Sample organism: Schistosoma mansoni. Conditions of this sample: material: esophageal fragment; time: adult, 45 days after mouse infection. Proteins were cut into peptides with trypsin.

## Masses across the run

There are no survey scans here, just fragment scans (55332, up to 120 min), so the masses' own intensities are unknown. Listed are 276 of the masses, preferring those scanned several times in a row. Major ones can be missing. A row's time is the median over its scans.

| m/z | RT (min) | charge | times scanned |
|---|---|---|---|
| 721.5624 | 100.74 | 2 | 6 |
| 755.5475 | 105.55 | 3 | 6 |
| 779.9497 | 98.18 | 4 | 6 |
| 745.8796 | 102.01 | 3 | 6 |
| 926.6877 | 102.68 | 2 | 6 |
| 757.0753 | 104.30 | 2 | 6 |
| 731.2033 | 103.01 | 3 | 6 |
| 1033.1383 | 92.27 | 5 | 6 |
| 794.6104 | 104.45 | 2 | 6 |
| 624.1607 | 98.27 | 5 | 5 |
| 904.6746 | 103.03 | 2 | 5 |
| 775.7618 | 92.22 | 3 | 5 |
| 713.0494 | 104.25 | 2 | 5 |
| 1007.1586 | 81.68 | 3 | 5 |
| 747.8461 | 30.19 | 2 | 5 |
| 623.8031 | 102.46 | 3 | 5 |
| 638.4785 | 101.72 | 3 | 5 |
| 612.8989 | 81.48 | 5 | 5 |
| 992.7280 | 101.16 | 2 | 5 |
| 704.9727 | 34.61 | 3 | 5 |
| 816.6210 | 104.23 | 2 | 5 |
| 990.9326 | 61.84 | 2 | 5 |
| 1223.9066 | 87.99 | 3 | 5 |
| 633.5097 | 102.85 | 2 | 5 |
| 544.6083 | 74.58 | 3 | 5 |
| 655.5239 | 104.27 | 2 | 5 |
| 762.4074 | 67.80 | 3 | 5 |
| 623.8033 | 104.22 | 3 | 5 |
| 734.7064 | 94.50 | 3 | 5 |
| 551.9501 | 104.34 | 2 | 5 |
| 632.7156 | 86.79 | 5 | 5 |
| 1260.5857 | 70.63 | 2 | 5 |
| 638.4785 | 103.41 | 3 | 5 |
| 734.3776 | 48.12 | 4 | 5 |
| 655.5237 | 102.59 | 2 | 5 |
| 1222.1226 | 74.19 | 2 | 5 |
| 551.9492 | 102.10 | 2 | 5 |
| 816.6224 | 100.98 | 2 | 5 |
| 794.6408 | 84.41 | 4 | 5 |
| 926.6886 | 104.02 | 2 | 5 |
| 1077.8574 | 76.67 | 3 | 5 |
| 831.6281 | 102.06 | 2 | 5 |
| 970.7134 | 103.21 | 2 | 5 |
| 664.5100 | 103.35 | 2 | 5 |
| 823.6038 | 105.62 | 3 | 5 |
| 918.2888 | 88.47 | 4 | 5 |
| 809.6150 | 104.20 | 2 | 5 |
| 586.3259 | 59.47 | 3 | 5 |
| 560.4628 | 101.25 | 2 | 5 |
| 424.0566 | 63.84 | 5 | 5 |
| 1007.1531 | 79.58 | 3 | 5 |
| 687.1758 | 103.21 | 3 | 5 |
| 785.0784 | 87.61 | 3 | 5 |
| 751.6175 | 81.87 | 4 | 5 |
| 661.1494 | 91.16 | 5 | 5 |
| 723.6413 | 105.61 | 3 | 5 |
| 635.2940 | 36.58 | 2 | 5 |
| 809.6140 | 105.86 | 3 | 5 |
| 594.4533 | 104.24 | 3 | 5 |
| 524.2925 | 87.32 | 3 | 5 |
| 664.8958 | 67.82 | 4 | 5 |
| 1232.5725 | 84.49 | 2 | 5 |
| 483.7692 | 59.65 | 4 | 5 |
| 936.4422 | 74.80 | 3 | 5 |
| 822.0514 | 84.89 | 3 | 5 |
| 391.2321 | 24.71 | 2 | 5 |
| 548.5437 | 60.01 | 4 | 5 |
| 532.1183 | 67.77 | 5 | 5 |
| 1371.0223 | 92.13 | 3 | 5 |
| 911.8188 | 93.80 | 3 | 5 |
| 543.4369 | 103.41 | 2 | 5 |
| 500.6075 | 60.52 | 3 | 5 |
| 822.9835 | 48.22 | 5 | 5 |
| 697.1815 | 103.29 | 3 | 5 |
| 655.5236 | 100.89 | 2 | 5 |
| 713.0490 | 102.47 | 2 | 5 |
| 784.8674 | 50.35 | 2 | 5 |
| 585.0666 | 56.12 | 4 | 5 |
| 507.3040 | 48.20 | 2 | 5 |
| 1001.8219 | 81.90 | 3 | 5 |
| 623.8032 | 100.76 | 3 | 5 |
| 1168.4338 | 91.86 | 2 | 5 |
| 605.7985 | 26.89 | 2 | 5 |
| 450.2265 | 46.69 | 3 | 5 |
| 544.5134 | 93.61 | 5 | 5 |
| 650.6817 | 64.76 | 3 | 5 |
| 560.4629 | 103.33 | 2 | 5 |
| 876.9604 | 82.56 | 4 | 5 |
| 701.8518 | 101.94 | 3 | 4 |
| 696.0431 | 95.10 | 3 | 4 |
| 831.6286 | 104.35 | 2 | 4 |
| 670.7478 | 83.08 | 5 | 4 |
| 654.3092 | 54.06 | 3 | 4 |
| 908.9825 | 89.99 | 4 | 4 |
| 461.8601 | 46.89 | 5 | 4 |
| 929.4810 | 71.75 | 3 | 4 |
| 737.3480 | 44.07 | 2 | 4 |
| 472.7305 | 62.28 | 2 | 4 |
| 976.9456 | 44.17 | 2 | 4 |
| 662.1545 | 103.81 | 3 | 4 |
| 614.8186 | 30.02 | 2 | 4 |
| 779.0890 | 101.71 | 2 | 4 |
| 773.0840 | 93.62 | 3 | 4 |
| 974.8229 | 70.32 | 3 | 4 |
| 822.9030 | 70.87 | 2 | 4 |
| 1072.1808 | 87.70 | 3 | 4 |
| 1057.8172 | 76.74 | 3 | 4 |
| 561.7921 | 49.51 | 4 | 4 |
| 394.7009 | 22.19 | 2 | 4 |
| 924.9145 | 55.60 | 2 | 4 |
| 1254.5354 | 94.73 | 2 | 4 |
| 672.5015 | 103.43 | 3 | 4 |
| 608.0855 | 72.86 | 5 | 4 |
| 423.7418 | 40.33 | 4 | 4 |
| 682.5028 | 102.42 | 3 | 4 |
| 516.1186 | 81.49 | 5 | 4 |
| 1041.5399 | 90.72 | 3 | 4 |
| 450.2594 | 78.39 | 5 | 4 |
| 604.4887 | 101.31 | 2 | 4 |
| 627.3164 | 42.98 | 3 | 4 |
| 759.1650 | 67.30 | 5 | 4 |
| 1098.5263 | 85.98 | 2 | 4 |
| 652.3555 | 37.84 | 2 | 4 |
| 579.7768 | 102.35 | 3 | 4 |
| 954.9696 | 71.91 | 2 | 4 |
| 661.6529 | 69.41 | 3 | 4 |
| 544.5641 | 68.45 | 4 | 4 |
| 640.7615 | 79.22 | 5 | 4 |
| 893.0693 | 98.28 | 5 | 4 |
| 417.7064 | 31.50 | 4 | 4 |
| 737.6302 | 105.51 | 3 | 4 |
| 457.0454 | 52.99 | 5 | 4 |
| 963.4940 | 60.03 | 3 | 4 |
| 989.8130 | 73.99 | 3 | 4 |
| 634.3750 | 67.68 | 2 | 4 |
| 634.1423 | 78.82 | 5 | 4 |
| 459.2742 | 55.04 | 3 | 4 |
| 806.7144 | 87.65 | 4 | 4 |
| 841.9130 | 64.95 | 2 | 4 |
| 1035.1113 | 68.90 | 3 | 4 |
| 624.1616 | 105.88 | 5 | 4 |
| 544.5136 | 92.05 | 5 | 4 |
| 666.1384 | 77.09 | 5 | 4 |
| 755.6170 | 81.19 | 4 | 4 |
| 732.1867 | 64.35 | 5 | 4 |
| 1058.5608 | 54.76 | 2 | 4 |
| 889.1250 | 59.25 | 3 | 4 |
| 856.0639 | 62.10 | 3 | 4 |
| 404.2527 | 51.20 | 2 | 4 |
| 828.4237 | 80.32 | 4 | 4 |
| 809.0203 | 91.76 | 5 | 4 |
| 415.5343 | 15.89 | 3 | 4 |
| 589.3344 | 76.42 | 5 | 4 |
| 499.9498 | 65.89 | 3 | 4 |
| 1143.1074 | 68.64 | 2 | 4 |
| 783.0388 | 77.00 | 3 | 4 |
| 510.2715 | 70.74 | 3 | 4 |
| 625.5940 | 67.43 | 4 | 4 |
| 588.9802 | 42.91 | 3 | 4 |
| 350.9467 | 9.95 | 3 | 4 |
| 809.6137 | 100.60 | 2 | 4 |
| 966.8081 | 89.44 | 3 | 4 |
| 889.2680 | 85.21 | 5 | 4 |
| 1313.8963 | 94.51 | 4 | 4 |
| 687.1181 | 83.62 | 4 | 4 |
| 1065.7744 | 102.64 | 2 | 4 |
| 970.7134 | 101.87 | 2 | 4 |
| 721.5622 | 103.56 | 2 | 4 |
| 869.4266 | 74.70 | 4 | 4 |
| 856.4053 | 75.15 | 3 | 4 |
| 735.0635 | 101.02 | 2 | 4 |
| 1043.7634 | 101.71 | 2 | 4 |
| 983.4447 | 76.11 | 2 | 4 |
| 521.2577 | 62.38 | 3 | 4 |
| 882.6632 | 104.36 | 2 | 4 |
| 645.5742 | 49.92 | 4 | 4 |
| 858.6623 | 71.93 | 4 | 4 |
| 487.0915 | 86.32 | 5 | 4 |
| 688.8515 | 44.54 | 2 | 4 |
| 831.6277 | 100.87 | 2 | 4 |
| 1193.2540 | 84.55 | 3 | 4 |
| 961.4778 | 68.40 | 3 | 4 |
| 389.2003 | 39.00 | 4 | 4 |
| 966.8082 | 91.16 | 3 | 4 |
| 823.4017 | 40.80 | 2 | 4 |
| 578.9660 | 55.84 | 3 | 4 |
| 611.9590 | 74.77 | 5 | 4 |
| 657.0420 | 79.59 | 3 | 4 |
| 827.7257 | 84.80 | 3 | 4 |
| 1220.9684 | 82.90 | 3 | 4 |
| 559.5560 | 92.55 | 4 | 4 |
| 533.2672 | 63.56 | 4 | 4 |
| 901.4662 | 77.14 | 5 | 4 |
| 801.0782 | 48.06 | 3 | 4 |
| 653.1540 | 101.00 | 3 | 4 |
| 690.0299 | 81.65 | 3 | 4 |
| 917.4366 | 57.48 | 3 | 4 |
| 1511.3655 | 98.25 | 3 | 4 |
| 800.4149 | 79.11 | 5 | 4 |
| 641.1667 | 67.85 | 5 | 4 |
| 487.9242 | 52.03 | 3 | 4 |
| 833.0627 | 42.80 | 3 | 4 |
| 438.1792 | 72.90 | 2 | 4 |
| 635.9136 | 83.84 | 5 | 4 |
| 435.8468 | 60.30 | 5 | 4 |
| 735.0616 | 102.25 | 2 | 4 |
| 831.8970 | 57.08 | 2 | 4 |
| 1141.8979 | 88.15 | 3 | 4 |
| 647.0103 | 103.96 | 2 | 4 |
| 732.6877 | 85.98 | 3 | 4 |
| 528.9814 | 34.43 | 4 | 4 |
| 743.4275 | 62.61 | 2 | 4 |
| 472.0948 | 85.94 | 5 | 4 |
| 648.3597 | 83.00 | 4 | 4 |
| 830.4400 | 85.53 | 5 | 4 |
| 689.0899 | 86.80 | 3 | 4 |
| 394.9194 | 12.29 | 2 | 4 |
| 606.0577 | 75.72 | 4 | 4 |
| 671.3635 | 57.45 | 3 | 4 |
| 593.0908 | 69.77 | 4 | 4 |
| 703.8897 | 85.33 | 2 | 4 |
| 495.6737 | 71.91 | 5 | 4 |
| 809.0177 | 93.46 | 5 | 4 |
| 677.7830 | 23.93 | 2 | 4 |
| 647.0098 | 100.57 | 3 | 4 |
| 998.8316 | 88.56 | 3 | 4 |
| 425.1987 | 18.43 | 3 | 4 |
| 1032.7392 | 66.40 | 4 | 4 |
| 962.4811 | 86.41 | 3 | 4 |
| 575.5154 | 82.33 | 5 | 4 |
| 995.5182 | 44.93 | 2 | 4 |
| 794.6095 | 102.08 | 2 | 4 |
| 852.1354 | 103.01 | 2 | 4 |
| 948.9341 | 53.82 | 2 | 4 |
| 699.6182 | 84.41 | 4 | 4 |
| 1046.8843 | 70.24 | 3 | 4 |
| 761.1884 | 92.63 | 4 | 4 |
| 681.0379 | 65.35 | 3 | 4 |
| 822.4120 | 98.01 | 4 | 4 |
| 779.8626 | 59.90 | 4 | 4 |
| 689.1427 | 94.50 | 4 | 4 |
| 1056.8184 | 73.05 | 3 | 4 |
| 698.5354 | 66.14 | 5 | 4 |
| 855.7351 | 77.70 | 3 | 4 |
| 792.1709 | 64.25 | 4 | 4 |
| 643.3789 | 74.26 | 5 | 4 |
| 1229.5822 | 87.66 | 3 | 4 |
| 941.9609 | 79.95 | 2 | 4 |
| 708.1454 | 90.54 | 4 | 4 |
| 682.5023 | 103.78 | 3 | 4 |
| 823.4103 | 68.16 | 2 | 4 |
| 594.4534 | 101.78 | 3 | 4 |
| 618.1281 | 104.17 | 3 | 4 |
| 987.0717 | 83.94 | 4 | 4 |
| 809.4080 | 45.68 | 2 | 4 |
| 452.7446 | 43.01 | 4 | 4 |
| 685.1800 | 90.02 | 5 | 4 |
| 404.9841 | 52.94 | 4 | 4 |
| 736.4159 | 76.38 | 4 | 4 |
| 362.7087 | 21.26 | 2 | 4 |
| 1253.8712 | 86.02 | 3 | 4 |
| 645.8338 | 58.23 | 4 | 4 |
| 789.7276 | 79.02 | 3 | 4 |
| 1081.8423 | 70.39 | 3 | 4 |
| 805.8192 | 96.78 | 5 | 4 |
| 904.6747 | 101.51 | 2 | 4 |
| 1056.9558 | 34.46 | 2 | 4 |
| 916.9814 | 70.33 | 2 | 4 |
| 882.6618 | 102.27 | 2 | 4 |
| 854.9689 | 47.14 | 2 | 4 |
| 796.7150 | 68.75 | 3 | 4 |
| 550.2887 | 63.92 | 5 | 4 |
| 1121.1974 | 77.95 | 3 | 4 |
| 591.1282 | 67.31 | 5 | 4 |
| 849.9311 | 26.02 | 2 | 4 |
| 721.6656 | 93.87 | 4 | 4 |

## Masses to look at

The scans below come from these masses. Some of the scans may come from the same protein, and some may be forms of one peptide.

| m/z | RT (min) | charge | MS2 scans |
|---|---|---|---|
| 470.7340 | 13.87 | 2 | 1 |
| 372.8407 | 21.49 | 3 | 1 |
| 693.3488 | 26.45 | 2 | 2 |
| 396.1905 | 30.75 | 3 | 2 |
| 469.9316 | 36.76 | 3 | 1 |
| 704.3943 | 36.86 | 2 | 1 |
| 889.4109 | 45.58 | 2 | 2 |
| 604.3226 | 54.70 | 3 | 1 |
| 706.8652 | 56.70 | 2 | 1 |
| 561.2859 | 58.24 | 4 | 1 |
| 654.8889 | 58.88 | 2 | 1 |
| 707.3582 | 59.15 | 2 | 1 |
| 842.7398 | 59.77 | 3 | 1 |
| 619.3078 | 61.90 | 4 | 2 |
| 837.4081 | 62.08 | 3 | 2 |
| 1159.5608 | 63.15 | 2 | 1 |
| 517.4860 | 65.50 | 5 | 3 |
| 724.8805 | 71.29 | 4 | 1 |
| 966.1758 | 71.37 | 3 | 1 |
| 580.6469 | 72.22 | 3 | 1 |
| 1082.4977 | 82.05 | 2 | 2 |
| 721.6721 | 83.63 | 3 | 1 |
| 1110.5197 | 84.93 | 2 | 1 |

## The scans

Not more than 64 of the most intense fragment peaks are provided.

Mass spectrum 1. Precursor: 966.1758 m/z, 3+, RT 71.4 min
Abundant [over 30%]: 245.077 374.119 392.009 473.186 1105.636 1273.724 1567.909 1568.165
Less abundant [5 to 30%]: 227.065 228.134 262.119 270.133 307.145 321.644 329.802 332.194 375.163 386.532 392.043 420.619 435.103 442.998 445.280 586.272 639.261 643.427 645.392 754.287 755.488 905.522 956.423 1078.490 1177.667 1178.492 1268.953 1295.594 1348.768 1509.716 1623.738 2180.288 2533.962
Interpretation: FASYLEQHYGVTINPASLFDIQVKR, 0.90
From: Alpha-1,4 glucan phosphorylase (A0A3Q0KNL7)
Matched peaks: y(5) = 643.427; y(7) = 905.522; y(9) = 1105.636; y(11) = 1273.724; b(11) = 1295.594; b(13) = 1509.716

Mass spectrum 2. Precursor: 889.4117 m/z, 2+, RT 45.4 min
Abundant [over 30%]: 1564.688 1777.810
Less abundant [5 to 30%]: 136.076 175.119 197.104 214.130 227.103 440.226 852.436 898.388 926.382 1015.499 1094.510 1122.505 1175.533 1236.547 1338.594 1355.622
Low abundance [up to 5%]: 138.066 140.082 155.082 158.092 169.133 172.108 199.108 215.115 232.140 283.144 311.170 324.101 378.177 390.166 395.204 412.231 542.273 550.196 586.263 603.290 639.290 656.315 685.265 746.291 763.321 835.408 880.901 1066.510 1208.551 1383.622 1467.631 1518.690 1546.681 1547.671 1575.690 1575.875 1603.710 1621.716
Interpretation: GRPEYC(+57.02)YPVNFYGR, 0.99
From: Alpha-1,4 glucan phosphorylase (A0A3Q0KNL7)
Matched peaks: y(1) = 175.119; y(2) = 232.140; y(3) = 395.204; y(4) = 542.273; y(5) = 656.315; y(7) = 852.436; y(8) = 1015.499; y(9) = 1175.533; y(10) = 1338.594; y(11) = 1467.631; y(12) = 1564.688; b(2) = 214.130; b(4) = 440.226; b(5) = 603.290; b(6) = 763.321; b(7) = 926.382; b(9) = 1122.505; b(10) = 1236.547; b(11) = 1383.622; b(12) = 1546.681; b(13) = 1603.710; y(1)-NH3 = 158.092; y(2)-NH3 = 215.115; y(3)-NH3 = 378.177; y(5)-NH3 = 639.290; y(7)-NH3 = 835.408; y(12)-NH3 = 1547.671; b(2)-NH3 = 197.104; b(5)-NH3 = 586.263; b(6)-NH3 = 746.291; a(4) = 412.231; a(7) = 898.388; a(9) = 1094.510; a(10) = 1208.551; a(11) = 1355.622; a(12) = 1518.690; precursor-NH3²⁺ = 880.901; precursor = 1777.810; int PE-CO = 199.108; int PE = 227.103; int PVN = 311.170; int YC(+57.02) = 324.101; int PEY = 390.166; int PEYC(+57.02) = 550.196; immonium Y = 136.076

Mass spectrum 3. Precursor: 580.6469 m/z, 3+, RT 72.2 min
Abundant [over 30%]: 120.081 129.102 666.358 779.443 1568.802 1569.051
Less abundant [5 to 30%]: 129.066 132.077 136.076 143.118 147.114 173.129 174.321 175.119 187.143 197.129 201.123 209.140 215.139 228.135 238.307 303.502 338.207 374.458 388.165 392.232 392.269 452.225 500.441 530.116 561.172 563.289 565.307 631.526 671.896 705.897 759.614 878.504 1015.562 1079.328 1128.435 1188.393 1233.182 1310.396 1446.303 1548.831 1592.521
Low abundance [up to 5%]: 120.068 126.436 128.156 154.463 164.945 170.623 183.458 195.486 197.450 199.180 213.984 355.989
Interpretation: (-17.03)-QLLNC(+57.02)LHVITLYNR, 0.99
From: Alpha-1,4 glucan phosphorylase (A0A3Q0KNL7)
Matched peaks: y(1) = 175.119; y(3) = 452.225; y(4) = 565.307; y(5) = 666.358; y(6) = 779.443; y(7) = 878.504; y(8) = 1015.562; b(3) = 338.207; a(2) = 197.129; int LNC(+57.02) = 388.165; immonium Y = 136.076

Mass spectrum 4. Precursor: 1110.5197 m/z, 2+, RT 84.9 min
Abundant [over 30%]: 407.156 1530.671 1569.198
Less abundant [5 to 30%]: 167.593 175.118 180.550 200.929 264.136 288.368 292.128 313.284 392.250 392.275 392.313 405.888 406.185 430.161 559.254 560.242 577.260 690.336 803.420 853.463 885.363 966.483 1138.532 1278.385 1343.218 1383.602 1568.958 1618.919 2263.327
Interpretation: (+57.02)-SFDLGIFNMGDYINAVC(+57.02)AR, 0.60
From: Alpha-1,4 glucan phosphorylase (A0A3Q0KNL7), if the peptide is right
Matched peaks: y(1) = 175.118; y(3) = 406.185; y(7) = 803.420; y(8) = 966.483; y(10) = 1138.532; y(12) = 1383.602; b(2) = 292.128; b(3) = 407.156; b(5) = 577.260; b(6) = 690.336; b(13) = 1530.671; b(5)-H2O = 559.254; a(2) = 264.136

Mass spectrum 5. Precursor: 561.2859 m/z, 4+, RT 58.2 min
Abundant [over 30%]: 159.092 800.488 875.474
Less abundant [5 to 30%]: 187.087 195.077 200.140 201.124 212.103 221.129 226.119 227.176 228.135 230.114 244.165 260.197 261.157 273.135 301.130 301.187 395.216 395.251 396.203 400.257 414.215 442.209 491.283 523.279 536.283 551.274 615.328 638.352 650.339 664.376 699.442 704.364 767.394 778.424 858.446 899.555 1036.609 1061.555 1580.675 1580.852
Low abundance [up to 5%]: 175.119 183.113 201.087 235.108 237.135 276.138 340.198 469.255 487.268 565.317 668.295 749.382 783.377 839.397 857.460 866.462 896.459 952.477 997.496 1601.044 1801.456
Interpretation: TQTFKDFAELWPNKFQNK, 0.90
From: Alpha-1,4 glucan phosphorylase (A0A3Q0KNL7)
Matched peaks: y(2) = 261.157; y(4) = 536.283; y(5) = 664.376; y(6) = 778.424; y(7) = 875.474; y(8) = 1061.555; b(2) = 230.114; y(7)-NH3 = 858.446; b(2)-H2O = 212.103; int PNK = 340.198; int PNKF = 487.268; int PNKFQ = 615.328; immonium W = 159.092
Likely also present: NIQAEEMVEFSSGLK, charge 3, m/z 561.28; its peaks: b(2) = 228.135; y(2) = 260.197; y(5) = 491.283; y(6) = 638.352; y(7) = 767.394; y(8) = 866.462

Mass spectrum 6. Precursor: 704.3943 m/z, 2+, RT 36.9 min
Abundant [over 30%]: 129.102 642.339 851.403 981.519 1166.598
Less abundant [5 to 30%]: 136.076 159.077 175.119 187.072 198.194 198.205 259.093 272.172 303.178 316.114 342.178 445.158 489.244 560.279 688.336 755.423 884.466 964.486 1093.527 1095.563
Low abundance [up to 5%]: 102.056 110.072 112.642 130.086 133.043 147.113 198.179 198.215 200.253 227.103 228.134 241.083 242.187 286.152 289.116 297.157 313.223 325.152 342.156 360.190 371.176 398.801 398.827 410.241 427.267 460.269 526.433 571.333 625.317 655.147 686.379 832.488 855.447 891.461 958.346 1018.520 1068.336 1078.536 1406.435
Interpretation: IKANPEIPIC(+57.02)PR, 0.98
From: Alpha-1,4 glucan phosphorylase (A0A3Q0KNL7)
Matched peaks: y(1) = 175.119; y(2) = 272.172; y(5) = 642.339; y(6) = 755.423; y(7) = 884.466; y(8) = 981.519; y(9) = 1095.563; y(10) = 1166.598; b(2) = 242.187; b(3) = 313.223; b(4) = 427.267; y(5)-NH3 = 625.317; y(8)-NH3 = 964.486; y(9)-NH3 = 1078.536; b(4)-NH3 = 410.241; int PE = 227.103; int PIC(+57.02) = 371.176; immonium E = 102.056; immonium C(cam) = 133.043
Likely also present: DAEELYQAGEQR, charge 2, m/z 704.82; its peaks: b(2) = 187.072; y(2) = 303.178; b(3) = 316.114; b(4) = 445.158; y(4) = 489.244; y(5) = 560.279; y(6) = 688.336; y(7) = 851.403; y(9) = 1093.527

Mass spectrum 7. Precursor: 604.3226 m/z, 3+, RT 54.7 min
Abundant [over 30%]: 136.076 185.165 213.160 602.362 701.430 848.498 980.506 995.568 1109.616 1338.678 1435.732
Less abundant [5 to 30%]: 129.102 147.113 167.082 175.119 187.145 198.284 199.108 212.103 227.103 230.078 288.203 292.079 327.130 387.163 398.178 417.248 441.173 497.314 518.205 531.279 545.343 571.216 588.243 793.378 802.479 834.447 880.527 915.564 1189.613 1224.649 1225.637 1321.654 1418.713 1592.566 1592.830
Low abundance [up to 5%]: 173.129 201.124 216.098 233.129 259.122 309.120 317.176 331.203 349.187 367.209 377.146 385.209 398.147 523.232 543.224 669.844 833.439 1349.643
Interpretation: VLYPNDNFFVGKELR, 0.99
From: Alpha-1,4 glucan phosphorylase (A0A3Q0KNL7)
Matched peaks: y(1) = 175.119; y(2) = 288.203; y(3) = 417.248; y(4) = 545.343; y(5) = 602.362; y(6) = 701.430; y(7) = 848.498; y(8) = 995.568; y(9) = 1109.616; y(11) = 1338.678; y(11)²⁺ = 669.844; y(12) = 1435.732; b(2) = 213.160; y(11)-NH3 = 1321.654; y(12)-NH3 = 1418.713; a(2) = 185.165; int PN = 212.103; int ND = 230.078; int PND = 327.130; int DNF = 377.146; int PNDN = 441.173; int PNDNF = 588.243; immonium Y = 136.076

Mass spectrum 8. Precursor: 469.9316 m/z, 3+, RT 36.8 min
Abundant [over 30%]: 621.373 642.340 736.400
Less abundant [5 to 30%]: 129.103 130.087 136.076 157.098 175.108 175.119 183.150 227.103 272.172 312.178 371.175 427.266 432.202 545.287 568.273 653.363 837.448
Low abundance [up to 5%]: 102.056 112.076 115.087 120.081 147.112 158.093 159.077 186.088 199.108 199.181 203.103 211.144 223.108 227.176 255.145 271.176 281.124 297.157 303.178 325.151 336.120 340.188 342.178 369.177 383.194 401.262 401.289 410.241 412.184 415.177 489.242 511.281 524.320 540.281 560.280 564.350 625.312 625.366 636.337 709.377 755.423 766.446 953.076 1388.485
Same neutral mass as scan 6, in a different charge state and at about the same time. Recurring here: scan 6's b(4), y(1), y(2), y(5) and y(6).
Interpretation: IKANPEIPIC(+57.02)PR, 0.98
From: Alpha-1,4 glucan phosphorylase (A0A3Q0KNL7)
Matched peaks: y(1) = 175.119; y(2) = 272.172; y(3) = 432.202; y(4) = 545.287; y(5) = 642.340; y(6) = 755.423; b(4) = 427.266; b(5) = 524.320; b(6) = 653.363; b(7) = 766.446; y(1)-NH3 = 158.093; y(2)-NH3 = 255.145; y(3)-NH3 = 415.177; y(5)-NH3 = 625.312; b(4)-NH3 = 410.241; b(6)-NH3 = 636.337; a(6) = 625.366; int IP-CO = 183.150; int AN = 186.088; int PE-CO = 199.108; int IP = 211.144; int PE = 227.103; int PEI = 340.188; int PIC(+57.02) = 371.175; int ANPE = 412.184; immonium E = 102.056

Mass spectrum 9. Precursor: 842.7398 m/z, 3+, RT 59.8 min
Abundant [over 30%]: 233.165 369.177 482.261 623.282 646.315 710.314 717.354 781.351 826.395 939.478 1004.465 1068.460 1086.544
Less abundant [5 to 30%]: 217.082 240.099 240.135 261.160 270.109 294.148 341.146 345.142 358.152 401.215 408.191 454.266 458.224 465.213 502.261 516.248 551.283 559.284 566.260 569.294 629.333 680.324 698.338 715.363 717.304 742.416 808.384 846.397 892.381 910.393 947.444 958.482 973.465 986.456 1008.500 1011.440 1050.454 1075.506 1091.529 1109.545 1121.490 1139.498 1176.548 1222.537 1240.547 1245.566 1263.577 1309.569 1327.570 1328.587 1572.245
Interpretation: IFPAAELSEQISTAGTEASGTGNM(+15.99)K, 0.99
From: Alpha-1,4 glucan phosphorylase (A0A3Q0KNL7)
Matched peaks: y(2) = 294.148; y(3) = 408.191; y(4) = 465.213; y(5) = 566.260; y(6) = 623.282; y(7) = 710.314; y(8) = 781.351; y(9) = 910.393; y(10) = 1011.440; y(11) = 1068.460; y(12) = 1139.498; y(13) = 1240.547; y(14) = 1327.570; b(2) = 261.160; b(6) = 629.333; b(7) = 742.416; b(9) = 958.482; b(10) = 1086.544; y(4)-CH4SO = 401.215; y(5)-CH4SO = 502.261; y(6)-CH4SO = 559.284; y(7)-CH4SO = 646.315; y(8)-CH4SO = 717.354; y(9)-CH4SO = 846.397; y(9)-H2O = 892.381; y(10)-CH4SO = 947.444; y(11)-CH4SO = 1004.465; y(11)-H2O = 1050.454; y(12)-CH4SO = 1075.506; y(12)-H2O = 1121.490; y(13)-CH4SO = 1176.548; y(13)-H2O = 1222.537; y(14)-CH4SO = 1263.577; y(14)-H2O = 1309.569; a(2) = 233.165; int SE = 217.082; int PAA = 240.135; int SEQ = 345.142; int PAAE = 369.177; int LSEQ = 458.224; int PAAEL = 482.261; int PAAELS = 569.294

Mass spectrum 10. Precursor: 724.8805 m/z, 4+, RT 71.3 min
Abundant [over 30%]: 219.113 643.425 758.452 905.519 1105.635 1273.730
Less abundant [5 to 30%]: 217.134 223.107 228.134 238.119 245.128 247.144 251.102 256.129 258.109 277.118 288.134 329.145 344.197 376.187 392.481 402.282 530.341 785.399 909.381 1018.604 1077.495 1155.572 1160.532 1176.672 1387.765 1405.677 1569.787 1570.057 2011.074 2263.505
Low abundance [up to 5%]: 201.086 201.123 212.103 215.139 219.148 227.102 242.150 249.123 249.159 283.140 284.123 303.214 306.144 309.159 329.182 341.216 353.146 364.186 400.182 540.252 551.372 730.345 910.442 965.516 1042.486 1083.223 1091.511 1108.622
Same neutral mass as scan 1, in a different charge state and at about the same time. Recurring here: that scan's y(5), y(7), y(9) and y(11).
Interpretation: FASYLEQHYGVTINPASLFDIQVKR, 0.99
From: Alpha-1,4 glucan phosphorylase (A0A3Q0KNL7)
Matched peaks: y(2) = 303.214; y(3) = 402.282; y(4) = 530.341; y(5) = 643.425; y(6) = 758.452; y(7) = 905.519; y(8) = 1018.604; y(9) = 1105.635; y(10) = 1176.672; y(11) = 1273.730; y(12) = 1387.765; b(2) = 219.113; b(3) = 306.144; b(3)-H2O = 288.134; int VT = 201.123; int NP = 212.103; int TI = 215.139; int SY-CO = 223.107; int IN = 228.134; int PAS-H2O = 238.119; int IQ = 242.150; int SY = 251.102; int PAS = 256.129; int EQ = 258.109; int NPA = 283.140; int TIN = 329.182; int IQV = 341.216; int SYL = 364.186; int LFD = 376.187

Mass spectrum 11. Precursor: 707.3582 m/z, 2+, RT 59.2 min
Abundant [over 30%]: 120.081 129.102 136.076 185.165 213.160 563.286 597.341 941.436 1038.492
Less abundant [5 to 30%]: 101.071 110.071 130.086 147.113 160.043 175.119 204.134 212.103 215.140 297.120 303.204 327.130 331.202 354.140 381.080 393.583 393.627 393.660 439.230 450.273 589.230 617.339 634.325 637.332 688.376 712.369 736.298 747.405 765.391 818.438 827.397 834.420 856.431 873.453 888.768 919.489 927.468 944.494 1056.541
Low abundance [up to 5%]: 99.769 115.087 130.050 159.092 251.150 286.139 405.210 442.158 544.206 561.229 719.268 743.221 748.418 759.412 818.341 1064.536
Relative to scan 7, the neutral mass is about 397.24 Da lighter. The peaks in common include scan 7's b(2). Shifted by that mass: that scan's y(9) to 712.369 (y(6) here), y(11) to 941.436 (y(8) here), y(12) to 1038.492 (y(9) here).
Interpretation: VLYPNDN(+0.98)FFVGK, 0.99
From: Alpha-1,4 glucan phosphorylase (A0A3Q0KNL7)
Matched peaks: y(1) = 147.113; y(2) = 204.134; y(3) = 303.204; y(4) = 450.273; y(5) = 597.341; y(6) = 712.369; y(7) = 827.397; y(8) = 941.436; y(9) = 1038.492; b(2) = 213.160; y(1)-H2O = 129.102; y(1)-NH3 = 130.086; a(2) = 185.165; int PN = 212.103; int PND = 327.130; int PNDN(+0.98) = 442.158; int PNDN(+0.98)F = 589.230; int PNDN(+0.98)FF = 736.298; immonium F = 120.081; immonium Y = 136.076

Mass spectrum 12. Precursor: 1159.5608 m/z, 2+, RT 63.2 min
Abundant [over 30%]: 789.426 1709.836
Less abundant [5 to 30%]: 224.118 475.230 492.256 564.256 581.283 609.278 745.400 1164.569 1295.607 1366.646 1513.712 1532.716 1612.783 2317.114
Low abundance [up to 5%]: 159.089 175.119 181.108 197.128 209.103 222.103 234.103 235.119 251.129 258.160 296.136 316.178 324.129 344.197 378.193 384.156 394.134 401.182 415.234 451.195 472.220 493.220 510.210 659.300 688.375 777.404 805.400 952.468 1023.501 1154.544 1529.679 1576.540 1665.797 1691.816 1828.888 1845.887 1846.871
Interpretation: WVDAHPVFAMPYDTPVPGYR, 0.99
From: Alpha-1,4 glucan phosphorylase (A0A3Q0KNL7)
Matched peaks: y(1) = 175.119; y(4) = 492.256; y(6) = 688.375; y(7) = 789.426; y(10) = 1164.569; y(11) = 1295.607; y(12) = 1366.646; y(13) = 1513.712; y(14) = 1612.783; y(15) = 1709.836; b(3) = 401.182; b(4) = 472.220; b(5) = 609.278; b(7) = 805.400; b(8) = 952.468; b(9) = 1023.501; b(10) = 1154.544; b(13) = 1529.679; y(4)-NH3 = 475.230; y(15)-H2O = 1691.816; y(16)-H2O = 1828.888; a(2) = 258.160; a(5) = 581.283; a(7) = 777.404; int AH-CO = 181.108; int PV = 197.128; int AH = 209.103; int HP = 235.119; int DAH = 324.129; int PVF = 344.197; int PVFA = 415.234; immonium W = 159.089

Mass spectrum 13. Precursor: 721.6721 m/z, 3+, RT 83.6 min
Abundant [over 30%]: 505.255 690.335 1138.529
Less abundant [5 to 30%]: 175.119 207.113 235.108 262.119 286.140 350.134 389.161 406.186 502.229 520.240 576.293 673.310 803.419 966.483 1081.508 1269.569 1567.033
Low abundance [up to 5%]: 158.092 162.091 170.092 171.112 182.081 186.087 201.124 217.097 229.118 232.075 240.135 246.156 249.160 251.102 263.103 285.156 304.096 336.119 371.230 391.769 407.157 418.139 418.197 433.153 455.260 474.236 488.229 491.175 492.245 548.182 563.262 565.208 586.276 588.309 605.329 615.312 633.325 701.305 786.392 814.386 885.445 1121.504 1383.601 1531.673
Interpretation: SFDLGIFNMGDYINAVC(+57.02)AR, 0.99
From: Alpha-1,4 glucan phosphorylase (A0A3Q0KNL7)
Matched peaks: y(1) = 175.119; y(2) = 246.156; y(3) = 406.186; y(4) = 505.255; y(5) = 576.293; y(6) = 690.335; y(7) = 803.419; y(8) = 966.483; y(9) = 1081.508; y(10) = 1138.529; y(11) = 1269.569; b(2) = 235.108; b(3) = 350.134; b(5) = 520.240; b(6) = 633.325; y(1)-NH3 = 158.092; y(3)-NH3 = 389.161; y(4)-NH3 = 488.229; y(6)-NH3 = 673.310; y(7)-NH3 = 786.392; y(10)-NH3 = 1121.504; b(2)-H2O = 217.097; b(5)-H2O = 502.229; b(6)-H2O = 615.312; a(2) = 207.113; a(5) = 492.245; a(6) = 605.329; int LG = 171.112; int NA = 186.087; int DL-CO = 201.124; int DL = 229.118; int C(+57.02)A = 232.075; int FN = 262.119; int FD = 263.103; int NAV = 285.156; int DLG = 286.140; int MGD = 304.096; int GDY = 336.119; int NMGD = 418.139

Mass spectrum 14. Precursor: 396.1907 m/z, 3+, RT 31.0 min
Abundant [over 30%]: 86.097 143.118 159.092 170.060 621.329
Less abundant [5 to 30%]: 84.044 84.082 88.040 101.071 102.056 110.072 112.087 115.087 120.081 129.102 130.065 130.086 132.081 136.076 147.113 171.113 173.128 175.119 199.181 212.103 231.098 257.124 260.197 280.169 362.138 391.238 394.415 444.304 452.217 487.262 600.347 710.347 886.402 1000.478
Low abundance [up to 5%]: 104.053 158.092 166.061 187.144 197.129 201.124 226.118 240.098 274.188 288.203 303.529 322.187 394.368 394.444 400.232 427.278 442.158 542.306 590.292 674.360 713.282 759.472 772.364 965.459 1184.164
Interpretation: WPNDDDRIR, 0.99
From: Alpha-1,4 glucan phosphorylase (A0A3Q0KNL7)
Matched peaks: y(1) = 175.119; y(2) = 288.203; y(3) = 444.304; y(4)²⁺ = 280.169; y(5) = 674.360; y(7)²⁺ = 452.217; y(8) = 1000.478; y(1)-NH3 = 158.092; y(3)-NH3 = 427.278; y(4)-NH3 = 542.306; y(6)-NH3 = 772.364; y(7)-NH3 = 886.402; int PNDD = 442.158; int PNDDDR = 713.282; immonium L/I = 86.097; immonium D = 88.040; immonium R-NH3 = 112.087; immonium W = 159.092

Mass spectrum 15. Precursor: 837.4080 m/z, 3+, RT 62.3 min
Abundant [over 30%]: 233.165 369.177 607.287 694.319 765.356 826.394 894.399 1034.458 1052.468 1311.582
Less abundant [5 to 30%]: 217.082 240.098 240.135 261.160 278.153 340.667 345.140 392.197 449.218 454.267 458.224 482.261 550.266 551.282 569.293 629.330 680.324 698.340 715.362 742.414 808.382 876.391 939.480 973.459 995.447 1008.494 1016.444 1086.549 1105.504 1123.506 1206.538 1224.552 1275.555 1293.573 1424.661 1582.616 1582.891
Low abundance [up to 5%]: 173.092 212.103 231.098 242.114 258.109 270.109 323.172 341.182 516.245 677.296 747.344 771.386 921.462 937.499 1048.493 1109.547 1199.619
Against scan 9, the neutral mass is about 16.00 Da lighter. The peaks in common include scan 9's b(2), b(6), b(7) and b(10). Shifted by that mass: scan 9's y(2) to 278.153, y(3) to 392.197, y(4) to 449.218, y(5) to 550.266, y(6) to 607.287.
Interpretation: IFPAAELSEQISTAGTEASGTGNMK, 0.99
From: Alpha-1,4 glucan phosphorylase (A0A3Q0KNL7)
Matched peaks: y(2) = 278.153; y(3) = 392.197; y(4) = 449.218; y(5) = 550.266; y(6) = 607.287; y(7) = 694.319; y(8) = 765.356; y(9) = 894.399; y(10) = 995.447; y(11) = 1052.468; y(12) = 1123.506; y(13) = 1224.552; y(14) = 1311.582; y(15) = 1424.661; b(2) = 261.160; b(6) = 629.330; b(7) = 742.414; b(10) = 1086.549; y(7)-NH3 = 677.296; y(8)-H2O = 747.344; y(9)-H2O = 876.391; y(11)-H2O = 1034.458; y(12)-H2O = 1105.504; y(13)-H2O = 1206.538; y(14)-H2O = 1293.573; a(2) = 233.165; int TA = 173.092; int SE = 217.082; int TE = 231.098; int EQ-H2O = 240.098; int PAA = 240.135; int EQ = 258.109; int SEQ = 345.140; int PAAE = 369.177; int LSEQ = 458.224; int PAAEL = 482.261; int PAAELS = 569.293

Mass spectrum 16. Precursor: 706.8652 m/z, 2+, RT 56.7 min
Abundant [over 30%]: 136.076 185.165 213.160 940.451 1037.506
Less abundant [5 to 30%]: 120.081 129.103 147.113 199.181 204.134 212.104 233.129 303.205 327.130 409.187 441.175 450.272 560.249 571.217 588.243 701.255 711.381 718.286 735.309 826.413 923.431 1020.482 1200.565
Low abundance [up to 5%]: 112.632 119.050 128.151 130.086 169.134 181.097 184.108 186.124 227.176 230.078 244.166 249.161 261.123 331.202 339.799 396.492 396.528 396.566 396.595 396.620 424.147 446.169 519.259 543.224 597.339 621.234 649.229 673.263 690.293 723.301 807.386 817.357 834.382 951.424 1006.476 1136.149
Relative to scan 11, this peptide measures about 0.99 Da lighter. The peaks in common include scan 11's b(2), y(1), y(2), y(3), y(4) and y(5). Moved by the same mass: that scan's y(6) to 711.381, y(7) to 826.413, y(8) to 940.451, y(9) to 1037.506.
Interpretation: VLYPNDNFFVGK, 0.99
From: Alpha-1,4 glucan phosphorylase (A0A3Q0KNL7)
Matched peaks: y(1) = 147.113; y(2) = 204.134; y(3) = 303.205; y(4) = 450.272; y(5) = 597.339; y(6) = 711.381; y(7) = 826.413; y(8) = 940.451; y(9) = 1037.506; y(9)²⁺ = 519.259; y(10) = 1200.565; b(2) = 213.160; y(1)-H2O = 129.103; y(1)-NH3 = 130.086; y(2)-H2O = 186.124; y(8)-NH3 = 923.431; y(9)-NH3 = 1020.482; a(2) = 185.165; int PN-CO = 184.108; int PN = 212.104; int ND = 230.078; int YP-CO = 233.129; int YP = 261.123; int PND = 327.130; int NFF = 409.187; int PNDN = 441.175; int PNDNF = 588.243; int PNDNFF = 735.309; immonium F = 120.081; immonium Y = 136.076

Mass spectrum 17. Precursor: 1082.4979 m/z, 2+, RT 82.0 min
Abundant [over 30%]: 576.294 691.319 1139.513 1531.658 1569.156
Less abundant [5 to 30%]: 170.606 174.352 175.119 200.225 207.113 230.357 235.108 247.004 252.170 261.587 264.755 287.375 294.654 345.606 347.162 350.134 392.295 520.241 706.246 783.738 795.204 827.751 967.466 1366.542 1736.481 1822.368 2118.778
Relative to scan 13, the neutral mass is about 0.99 Da heavier. Shared peaks include that scan's b(2), b(3), b(5), y(1) and y(5). Moved by the same mass: scan 13's y(6) to 691.319, y(8) to 967.466, y(10) to 1139.513.
Interpretation: SFDLGIFNMGDYIN(+0.98)AVC(+57.02)AR, 0.99
From: Alpha-1,4 glucan phosphorylase (A0A3Q0KNL7)
Matched peaks: y(1) = 175.119; y(5) = 576.294; y(6) = 691.319; y(8) = 967.466; y(10) = 1139.513; y(13) = 1531.658; b(2) = 235.108; b(3) = 350.134; b(5) = 520.241; a(2) = 207.113

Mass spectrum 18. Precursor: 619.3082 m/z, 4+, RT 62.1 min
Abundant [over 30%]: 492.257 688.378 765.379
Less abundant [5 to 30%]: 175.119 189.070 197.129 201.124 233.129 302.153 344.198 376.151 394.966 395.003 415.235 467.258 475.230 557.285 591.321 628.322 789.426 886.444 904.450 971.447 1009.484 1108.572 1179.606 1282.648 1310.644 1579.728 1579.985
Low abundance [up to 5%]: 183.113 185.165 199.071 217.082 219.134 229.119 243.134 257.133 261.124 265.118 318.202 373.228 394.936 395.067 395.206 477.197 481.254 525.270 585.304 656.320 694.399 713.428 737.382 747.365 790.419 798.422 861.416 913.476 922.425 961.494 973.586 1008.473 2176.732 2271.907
Against scan 12, this peptide measures about 156.10 Da heavier. The peaks in common include scan 12's y(1), y(4), y(6) and y(7). Shifted by that mass: that scan's b(3) to 557.285 (b(4) here), b(4) to 628.322 (b(5) here), b(5) to 765.379 (b(6) here), b(7) to 961.494 (b(8) here), b(8) to 1108.572 (b(9) here).
Interpretation: RWVDAHPVFAMPYDTPVPGYR, 0.99
From: Alpha-1,4 glucan phosphorylase (A0A3Q0KNL7)
Matched peaks: y(1) = 175.119; y(3) = 395.206; y(4) = 492.257; y(5) = 591.321; y(6) = 688.378; y(7) = 789.426; y(8) = 904.450; b(4) = 557.285; b(5) = 628.322; b(6) = 765.379; b(8) = 961.494; b(8)²⁺ = 481.254; b(9) = 1108.572; b(10) = 1179.606; b(11) = 1310.644; y(4)-NH3 = 475.230; y(8)-H2O = 886.444; y(18)-NH3²⁺ = 1008.473; b(6)-H2O = 747.365; a(6) = 737.382; a(11) = 1282.648; int PV = 197.129; int DT-H2O = 199.071; int DT = 217.082; int PY-CO = 233.129; int PY = 261.124; int PVF = 344.198; int PYD = 376.151; int PVFA = 415.235; int PYDT = 477.197

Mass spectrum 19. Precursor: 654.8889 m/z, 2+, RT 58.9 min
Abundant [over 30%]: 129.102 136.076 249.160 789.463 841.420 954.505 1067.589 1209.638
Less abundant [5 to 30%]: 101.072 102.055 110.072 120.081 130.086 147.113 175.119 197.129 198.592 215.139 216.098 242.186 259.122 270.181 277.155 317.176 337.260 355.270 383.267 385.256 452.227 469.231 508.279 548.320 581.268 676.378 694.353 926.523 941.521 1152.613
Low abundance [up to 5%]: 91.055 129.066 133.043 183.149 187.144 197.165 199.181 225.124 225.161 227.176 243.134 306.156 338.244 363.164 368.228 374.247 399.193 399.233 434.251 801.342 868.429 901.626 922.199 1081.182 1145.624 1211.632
Interpretation: LKLIFLENYR, 0.99
From: Alpha-1,4 glucan phosphorylase (A0A3Q0KNL7)
Matched peaks: y(1) = 175.119; y(3) = 452.227; y(4) = 581.268; y(5) = 694.353; y(6) = 841.420; y(7) = 954.505; y(8) = 1067.589; b(2) = 242.186; b(3) = 355.270; b(2)-NH3 = 225.161; b(3)-H2O = 337.260; b(3)-NH3 = 338.244; int LI-CO = 199.181; int LE-CO = 215.139; int LE-H2O = 225.124; int LI = 227.176; int LE = 243.134; int LIF = 374.247; immonium E = 102.055; immonium F = 120.081; immonium Y = 136.076
Likely also present: LYITNFGPEHLQYPIR, charge 3, m/z 654.35; its peaks: b(2) = 277.155; y(3) = 385.256; y(4) = 548.320; y(5) = 676.378; y(6) = 789.463; y(7) = 926.523; y(9) = 1152.613; y(10) = 1209.638

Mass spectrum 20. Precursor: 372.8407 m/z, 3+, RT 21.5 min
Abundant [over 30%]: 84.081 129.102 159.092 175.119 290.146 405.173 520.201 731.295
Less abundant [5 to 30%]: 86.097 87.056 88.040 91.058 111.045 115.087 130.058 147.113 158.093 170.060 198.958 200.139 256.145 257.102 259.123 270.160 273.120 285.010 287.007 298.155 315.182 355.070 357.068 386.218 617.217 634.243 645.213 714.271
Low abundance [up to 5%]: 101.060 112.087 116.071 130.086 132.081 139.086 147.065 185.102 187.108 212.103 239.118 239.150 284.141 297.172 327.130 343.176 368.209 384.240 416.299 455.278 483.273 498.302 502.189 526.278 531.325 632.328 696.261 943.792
Interpretation: AKWPNDDDR, 0.99
From: Alpha-1,4 glucan phosphorylase (A0A3Q0KNL7)
Matched peaks: y(1) = 175.119; y(2) = 290.146; y(3) = 405.173; y(4) = 520.201; y(5) = 634.243; y(6) = 731.295; b(2) = 200.139; b(3) = 386.218; b(4) = 483.273; y(1)-NH3 = 158.093; y(2)-NH3 = 273.120; y(4)-H2O = 502.189; y(5)-NH3 = 617.217; y(6)-NH3 = 714.271; b(3)-H2O = 368.209; b(3)-NH3²⁺ = 185.102; a(4) = 455.278; int PN = 212.103; int WP-CO = 256.145; int WP = 284.141; int KW = 315.182; int PND = 327.130; int KWPN = 526.278; immonium K-NH3 = 84.081; immonium N = 87.056; immonium D = 88.040; immonium R-NH3 = 112.087; immonium W = 159.092

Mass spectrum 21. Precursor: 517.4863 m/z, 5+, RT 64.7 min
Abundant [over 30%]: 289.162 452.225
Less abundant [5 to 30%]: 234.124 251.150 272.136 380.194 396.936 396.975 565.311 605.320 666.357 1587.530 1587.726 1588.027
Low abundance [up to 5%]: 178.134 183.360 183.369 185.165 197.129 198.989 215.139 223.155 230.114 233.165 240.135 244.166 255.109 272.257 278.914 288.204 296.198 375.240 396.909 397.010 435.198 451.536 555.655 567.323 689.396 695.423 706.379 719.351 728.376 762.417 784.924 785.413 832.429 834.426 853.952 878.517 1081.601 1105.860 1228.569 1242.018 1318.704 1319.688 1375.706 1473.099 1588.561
Against scan 3, the neutral mass is about 843.48 Da heavier. The peaks in common include that scan's y(3), y(4), y(5) and y(7).
Interpretation: IHEYKRQLLNC(+57.02)LHVITLYNR, 0.99
From: Alpha-1,4 glucan phosphorylase (A0A3Q0KNL7)
Matched peaks: y(2) = 289.162; y(3) = 452.225; y(4) = 565.311; y(5) = 666.357; y(7) = 878.517; b(2) = 251.150; b(3) = 380.194; b(4)²⁺ = 272.136; b(11)²⁺ = 728.376; b(12)²⁺ = 784.924; y(3)-NH3 = 435.198; y(6)-NH3 = 762.417; a(2) = 223.155; int IT-H2O = 197.129; int IT = 215.139

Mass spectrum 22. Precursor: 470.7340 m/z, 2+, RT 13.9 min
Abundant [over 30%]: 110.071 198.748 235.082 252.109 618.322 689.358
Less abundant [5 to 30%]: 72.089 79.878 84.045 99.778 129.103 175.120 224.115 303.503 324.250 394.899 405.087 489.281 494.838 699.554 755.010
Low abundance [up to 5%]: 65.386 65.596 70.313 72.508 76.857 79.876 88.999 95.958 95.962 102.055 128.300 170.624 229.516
Interpretation: NHAENISR, 0.99
From: Alpha-1,4 glucan phosphorylase (A0A3Q0KNL7)
Matched peaks: y(1) = 175.120; y(4) = 489.281; y(5) = 618.322; y(6) = 689.358; b(2) = 252.109; b(2)-NH3 = 235.082; a(2) = 224.115; immonium E-H2O = 84.045; immonium E = 102.055; immonium H = 110.071

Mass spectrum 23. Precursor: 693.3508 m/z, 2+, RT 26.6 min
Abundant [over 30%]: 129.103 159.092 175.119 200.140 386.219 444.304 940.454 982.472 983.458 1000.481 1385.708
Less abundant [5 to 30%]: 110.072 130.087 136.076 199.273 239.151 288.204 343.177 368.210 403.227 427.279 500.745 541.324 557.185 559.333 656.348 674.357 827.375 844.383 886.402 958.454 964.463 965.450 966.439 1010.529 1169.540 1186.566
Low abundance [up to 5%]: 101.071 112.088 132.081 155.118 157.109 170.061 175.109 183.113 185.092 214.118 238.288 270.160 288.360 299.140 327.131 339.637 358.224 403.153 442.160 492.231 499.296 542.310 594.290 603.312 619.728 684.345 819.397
Against scan 14, the neutral mass is about 199.14 Da heavier. The peaks in common include that scan's y(1), y(2), y(3), y(5) and y(8).
Interpretation: AKWPNDDDRIR, 0.99
From: Alpha-1,4 glucan phosphorylase (A0A3Q0KNL7)
Matched peaks: y(1) = 175.119; y(2) = 288.204; y(3) = 444.304; y(4) = 559.333; y(5) = 674.357; y(8) = 1000.481; y(8)²⁺ = 500.745; y(9) = 1186.566; b(2) = 200.140; b(3) = 386.219; b(7) = 827.375; y(1)-H2O = 157.109; y(3)-NH3 = 427.279; y(4)-H2O = 541.324; y(4)-NH3 = 542.310; y(5)-H2O = 656.348; y(7)-NH3 = 886.402; y(8)-H2O = 982.472; y(8)-NH3 = 983.458; y(8)-NH3²⁺ = 492.231; y(9)-NH3 = 1169.540; b(2)-NH3 = 183.113; b(3)-H2O = 368.210; a(3) = 358.224; precursor-H2O²⁺ = 684.345; int PND = 327.131; int PNDD = 442.160; int PNDDD = 557.185; immonium R-NH3 = 112.088; immonium W = 159.092

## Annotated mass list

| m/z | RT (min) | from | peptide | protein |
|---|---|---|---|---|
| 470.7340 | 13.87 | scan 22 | NHAENISR | Alpha-1,4 glucan phosphorylase (A0A3Q0KNL7) |
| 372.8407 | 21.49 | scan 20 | AKWPNDDDR | Alpha-1,4 glucan phosphorylase (A0A3Q0KNL7) |
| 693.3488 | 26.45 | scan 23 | AKWPNDDDRIR | Alpha-1,4 glucan phosphorylase (A0A3Q0KNL7) |
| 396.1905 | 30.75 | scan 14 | WPNDDDRIR | Alpha-1,4 glucan phosphorylase (A0A3Q0KNL7) |
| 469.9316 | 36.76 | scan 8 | IKANPEIPIC(+57.02)PR | Alpha-1,4 glucan phosphorylase (A0A3Q0KNL7) |
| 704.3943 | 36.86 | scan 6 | IKANPEIPIC(+57.02)PR | Alpha-1,4 glucan phosphorylase (A0A3Q0KNL7) |
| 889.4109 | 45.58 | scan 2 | GRPEYC(+57.02)YPVNFYGR | Alpha-1,4 glucan phosphorylase (A0A3Q0KNL7) |
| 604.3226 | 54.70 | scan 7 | VLYPNDNFFVGKELR | Alpha-1,4 glucan phosphorylase (A0A3Q0KNL7) |
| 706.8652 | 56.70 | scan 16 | VLYPNDNFFVGK | Alpha-1,4 glucan phosphorylase (A0A3Q0KNL7) |
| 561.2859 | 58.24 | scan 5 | TQTFKDFAELWPNKFQNK | Alpha-1,4 glucan phosphorylase (A0A3Q0KNL7) |
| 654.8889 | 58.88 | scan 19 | LKLIFLENYR | Alpha-1,4 glucan phosphorylase (A0A3Q0KNL7) |
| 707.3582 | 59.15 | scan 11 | VLYPNDN(+0.98)FFVGK | Alpha-1,4 glucan phosphorylase (A0A3Q0KNL7) |
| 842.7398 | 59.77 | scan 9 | IFPAAELSEQISTAGTEASGTGNM(+15.99)K | Alpha-1,4 glucan phosphorylase (A0A3Q0KNL7) |
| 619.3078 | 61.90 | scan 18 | RWVDAHPVFAMPYDTPVPGYR | Alpha-1,4 glucan phosphorylase (A0A3Q0KNL7) |
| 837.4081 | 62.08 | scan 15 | IFPAAELSEQISTAGTEASGTGNMK | Alpha-1,4 glucan phosphorylase (A0A3Q0KNL7) |
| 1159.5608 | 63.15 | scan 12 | WVDAHPVFAMPYDTPVPGYR | Alpha-1,4 glucan phosphorylase (A0A3Q0KNL7) |
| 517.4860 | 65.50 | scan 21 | IHEYKRQLLNC(+57.02)LHVITLYNR | Alpha-1,4 glucan phosphorylase (A0A3Q0KNL7) |
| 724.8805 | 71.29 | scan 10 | FASYLEQHYGVTINPASLFDIQVKR | Alpha-1,4 glucan phosphorylase (A0A3Q0KNL7) |
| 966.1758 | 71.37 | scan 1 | FASYLEQHYGVTINPASLFDIQVKR | Alpha-1,4 glucan phosphorylase (A0A3Q0KNL7) |
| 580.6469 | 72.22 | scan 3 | (-17.03)-QLLNC(+57.02)LHVITLYNR | Alpha-1,4 glucan phosphorylase (A0A3Q0KNL7) |
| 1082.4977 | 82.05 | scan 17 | SFDLGIFNMGDYIN(+0.98)AVC(+57.02)AR | Alpha-1,4 glucan phosphorylase (A0A3Q0KNL7) |
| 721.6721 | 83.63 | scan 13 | SFDLGIFNMGDYINAVC(+57.02)AR | Alpha-1,4 glucan phosphorylase (A0A3Q0KNL7) |
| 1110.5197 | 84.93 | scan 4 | (+57.02)-SFDLGIFNMGDYINAVC(+57.02)AR (uncertain) | Alpha-1,4 glucan phosphorylase (A0A3Q0KNL7), if the peptide is right |

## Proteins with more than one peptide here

- Scans 1, 2, 3, 5, 6, 7, 8, 9, 10, 11, 12, 13, 14, 15, 16, 17, 18, 19, 20, 21, 22 and 23: 17 peptides of Alpha-1,4 glucan phosphorylase (A0A3Q0KNL7). These scans cover residues 190-203, 213-233, 250-291, 410-420, 459-476, 541-597, 636-645 and 652-676 of its 841 residues. Scan 4 may belong here too.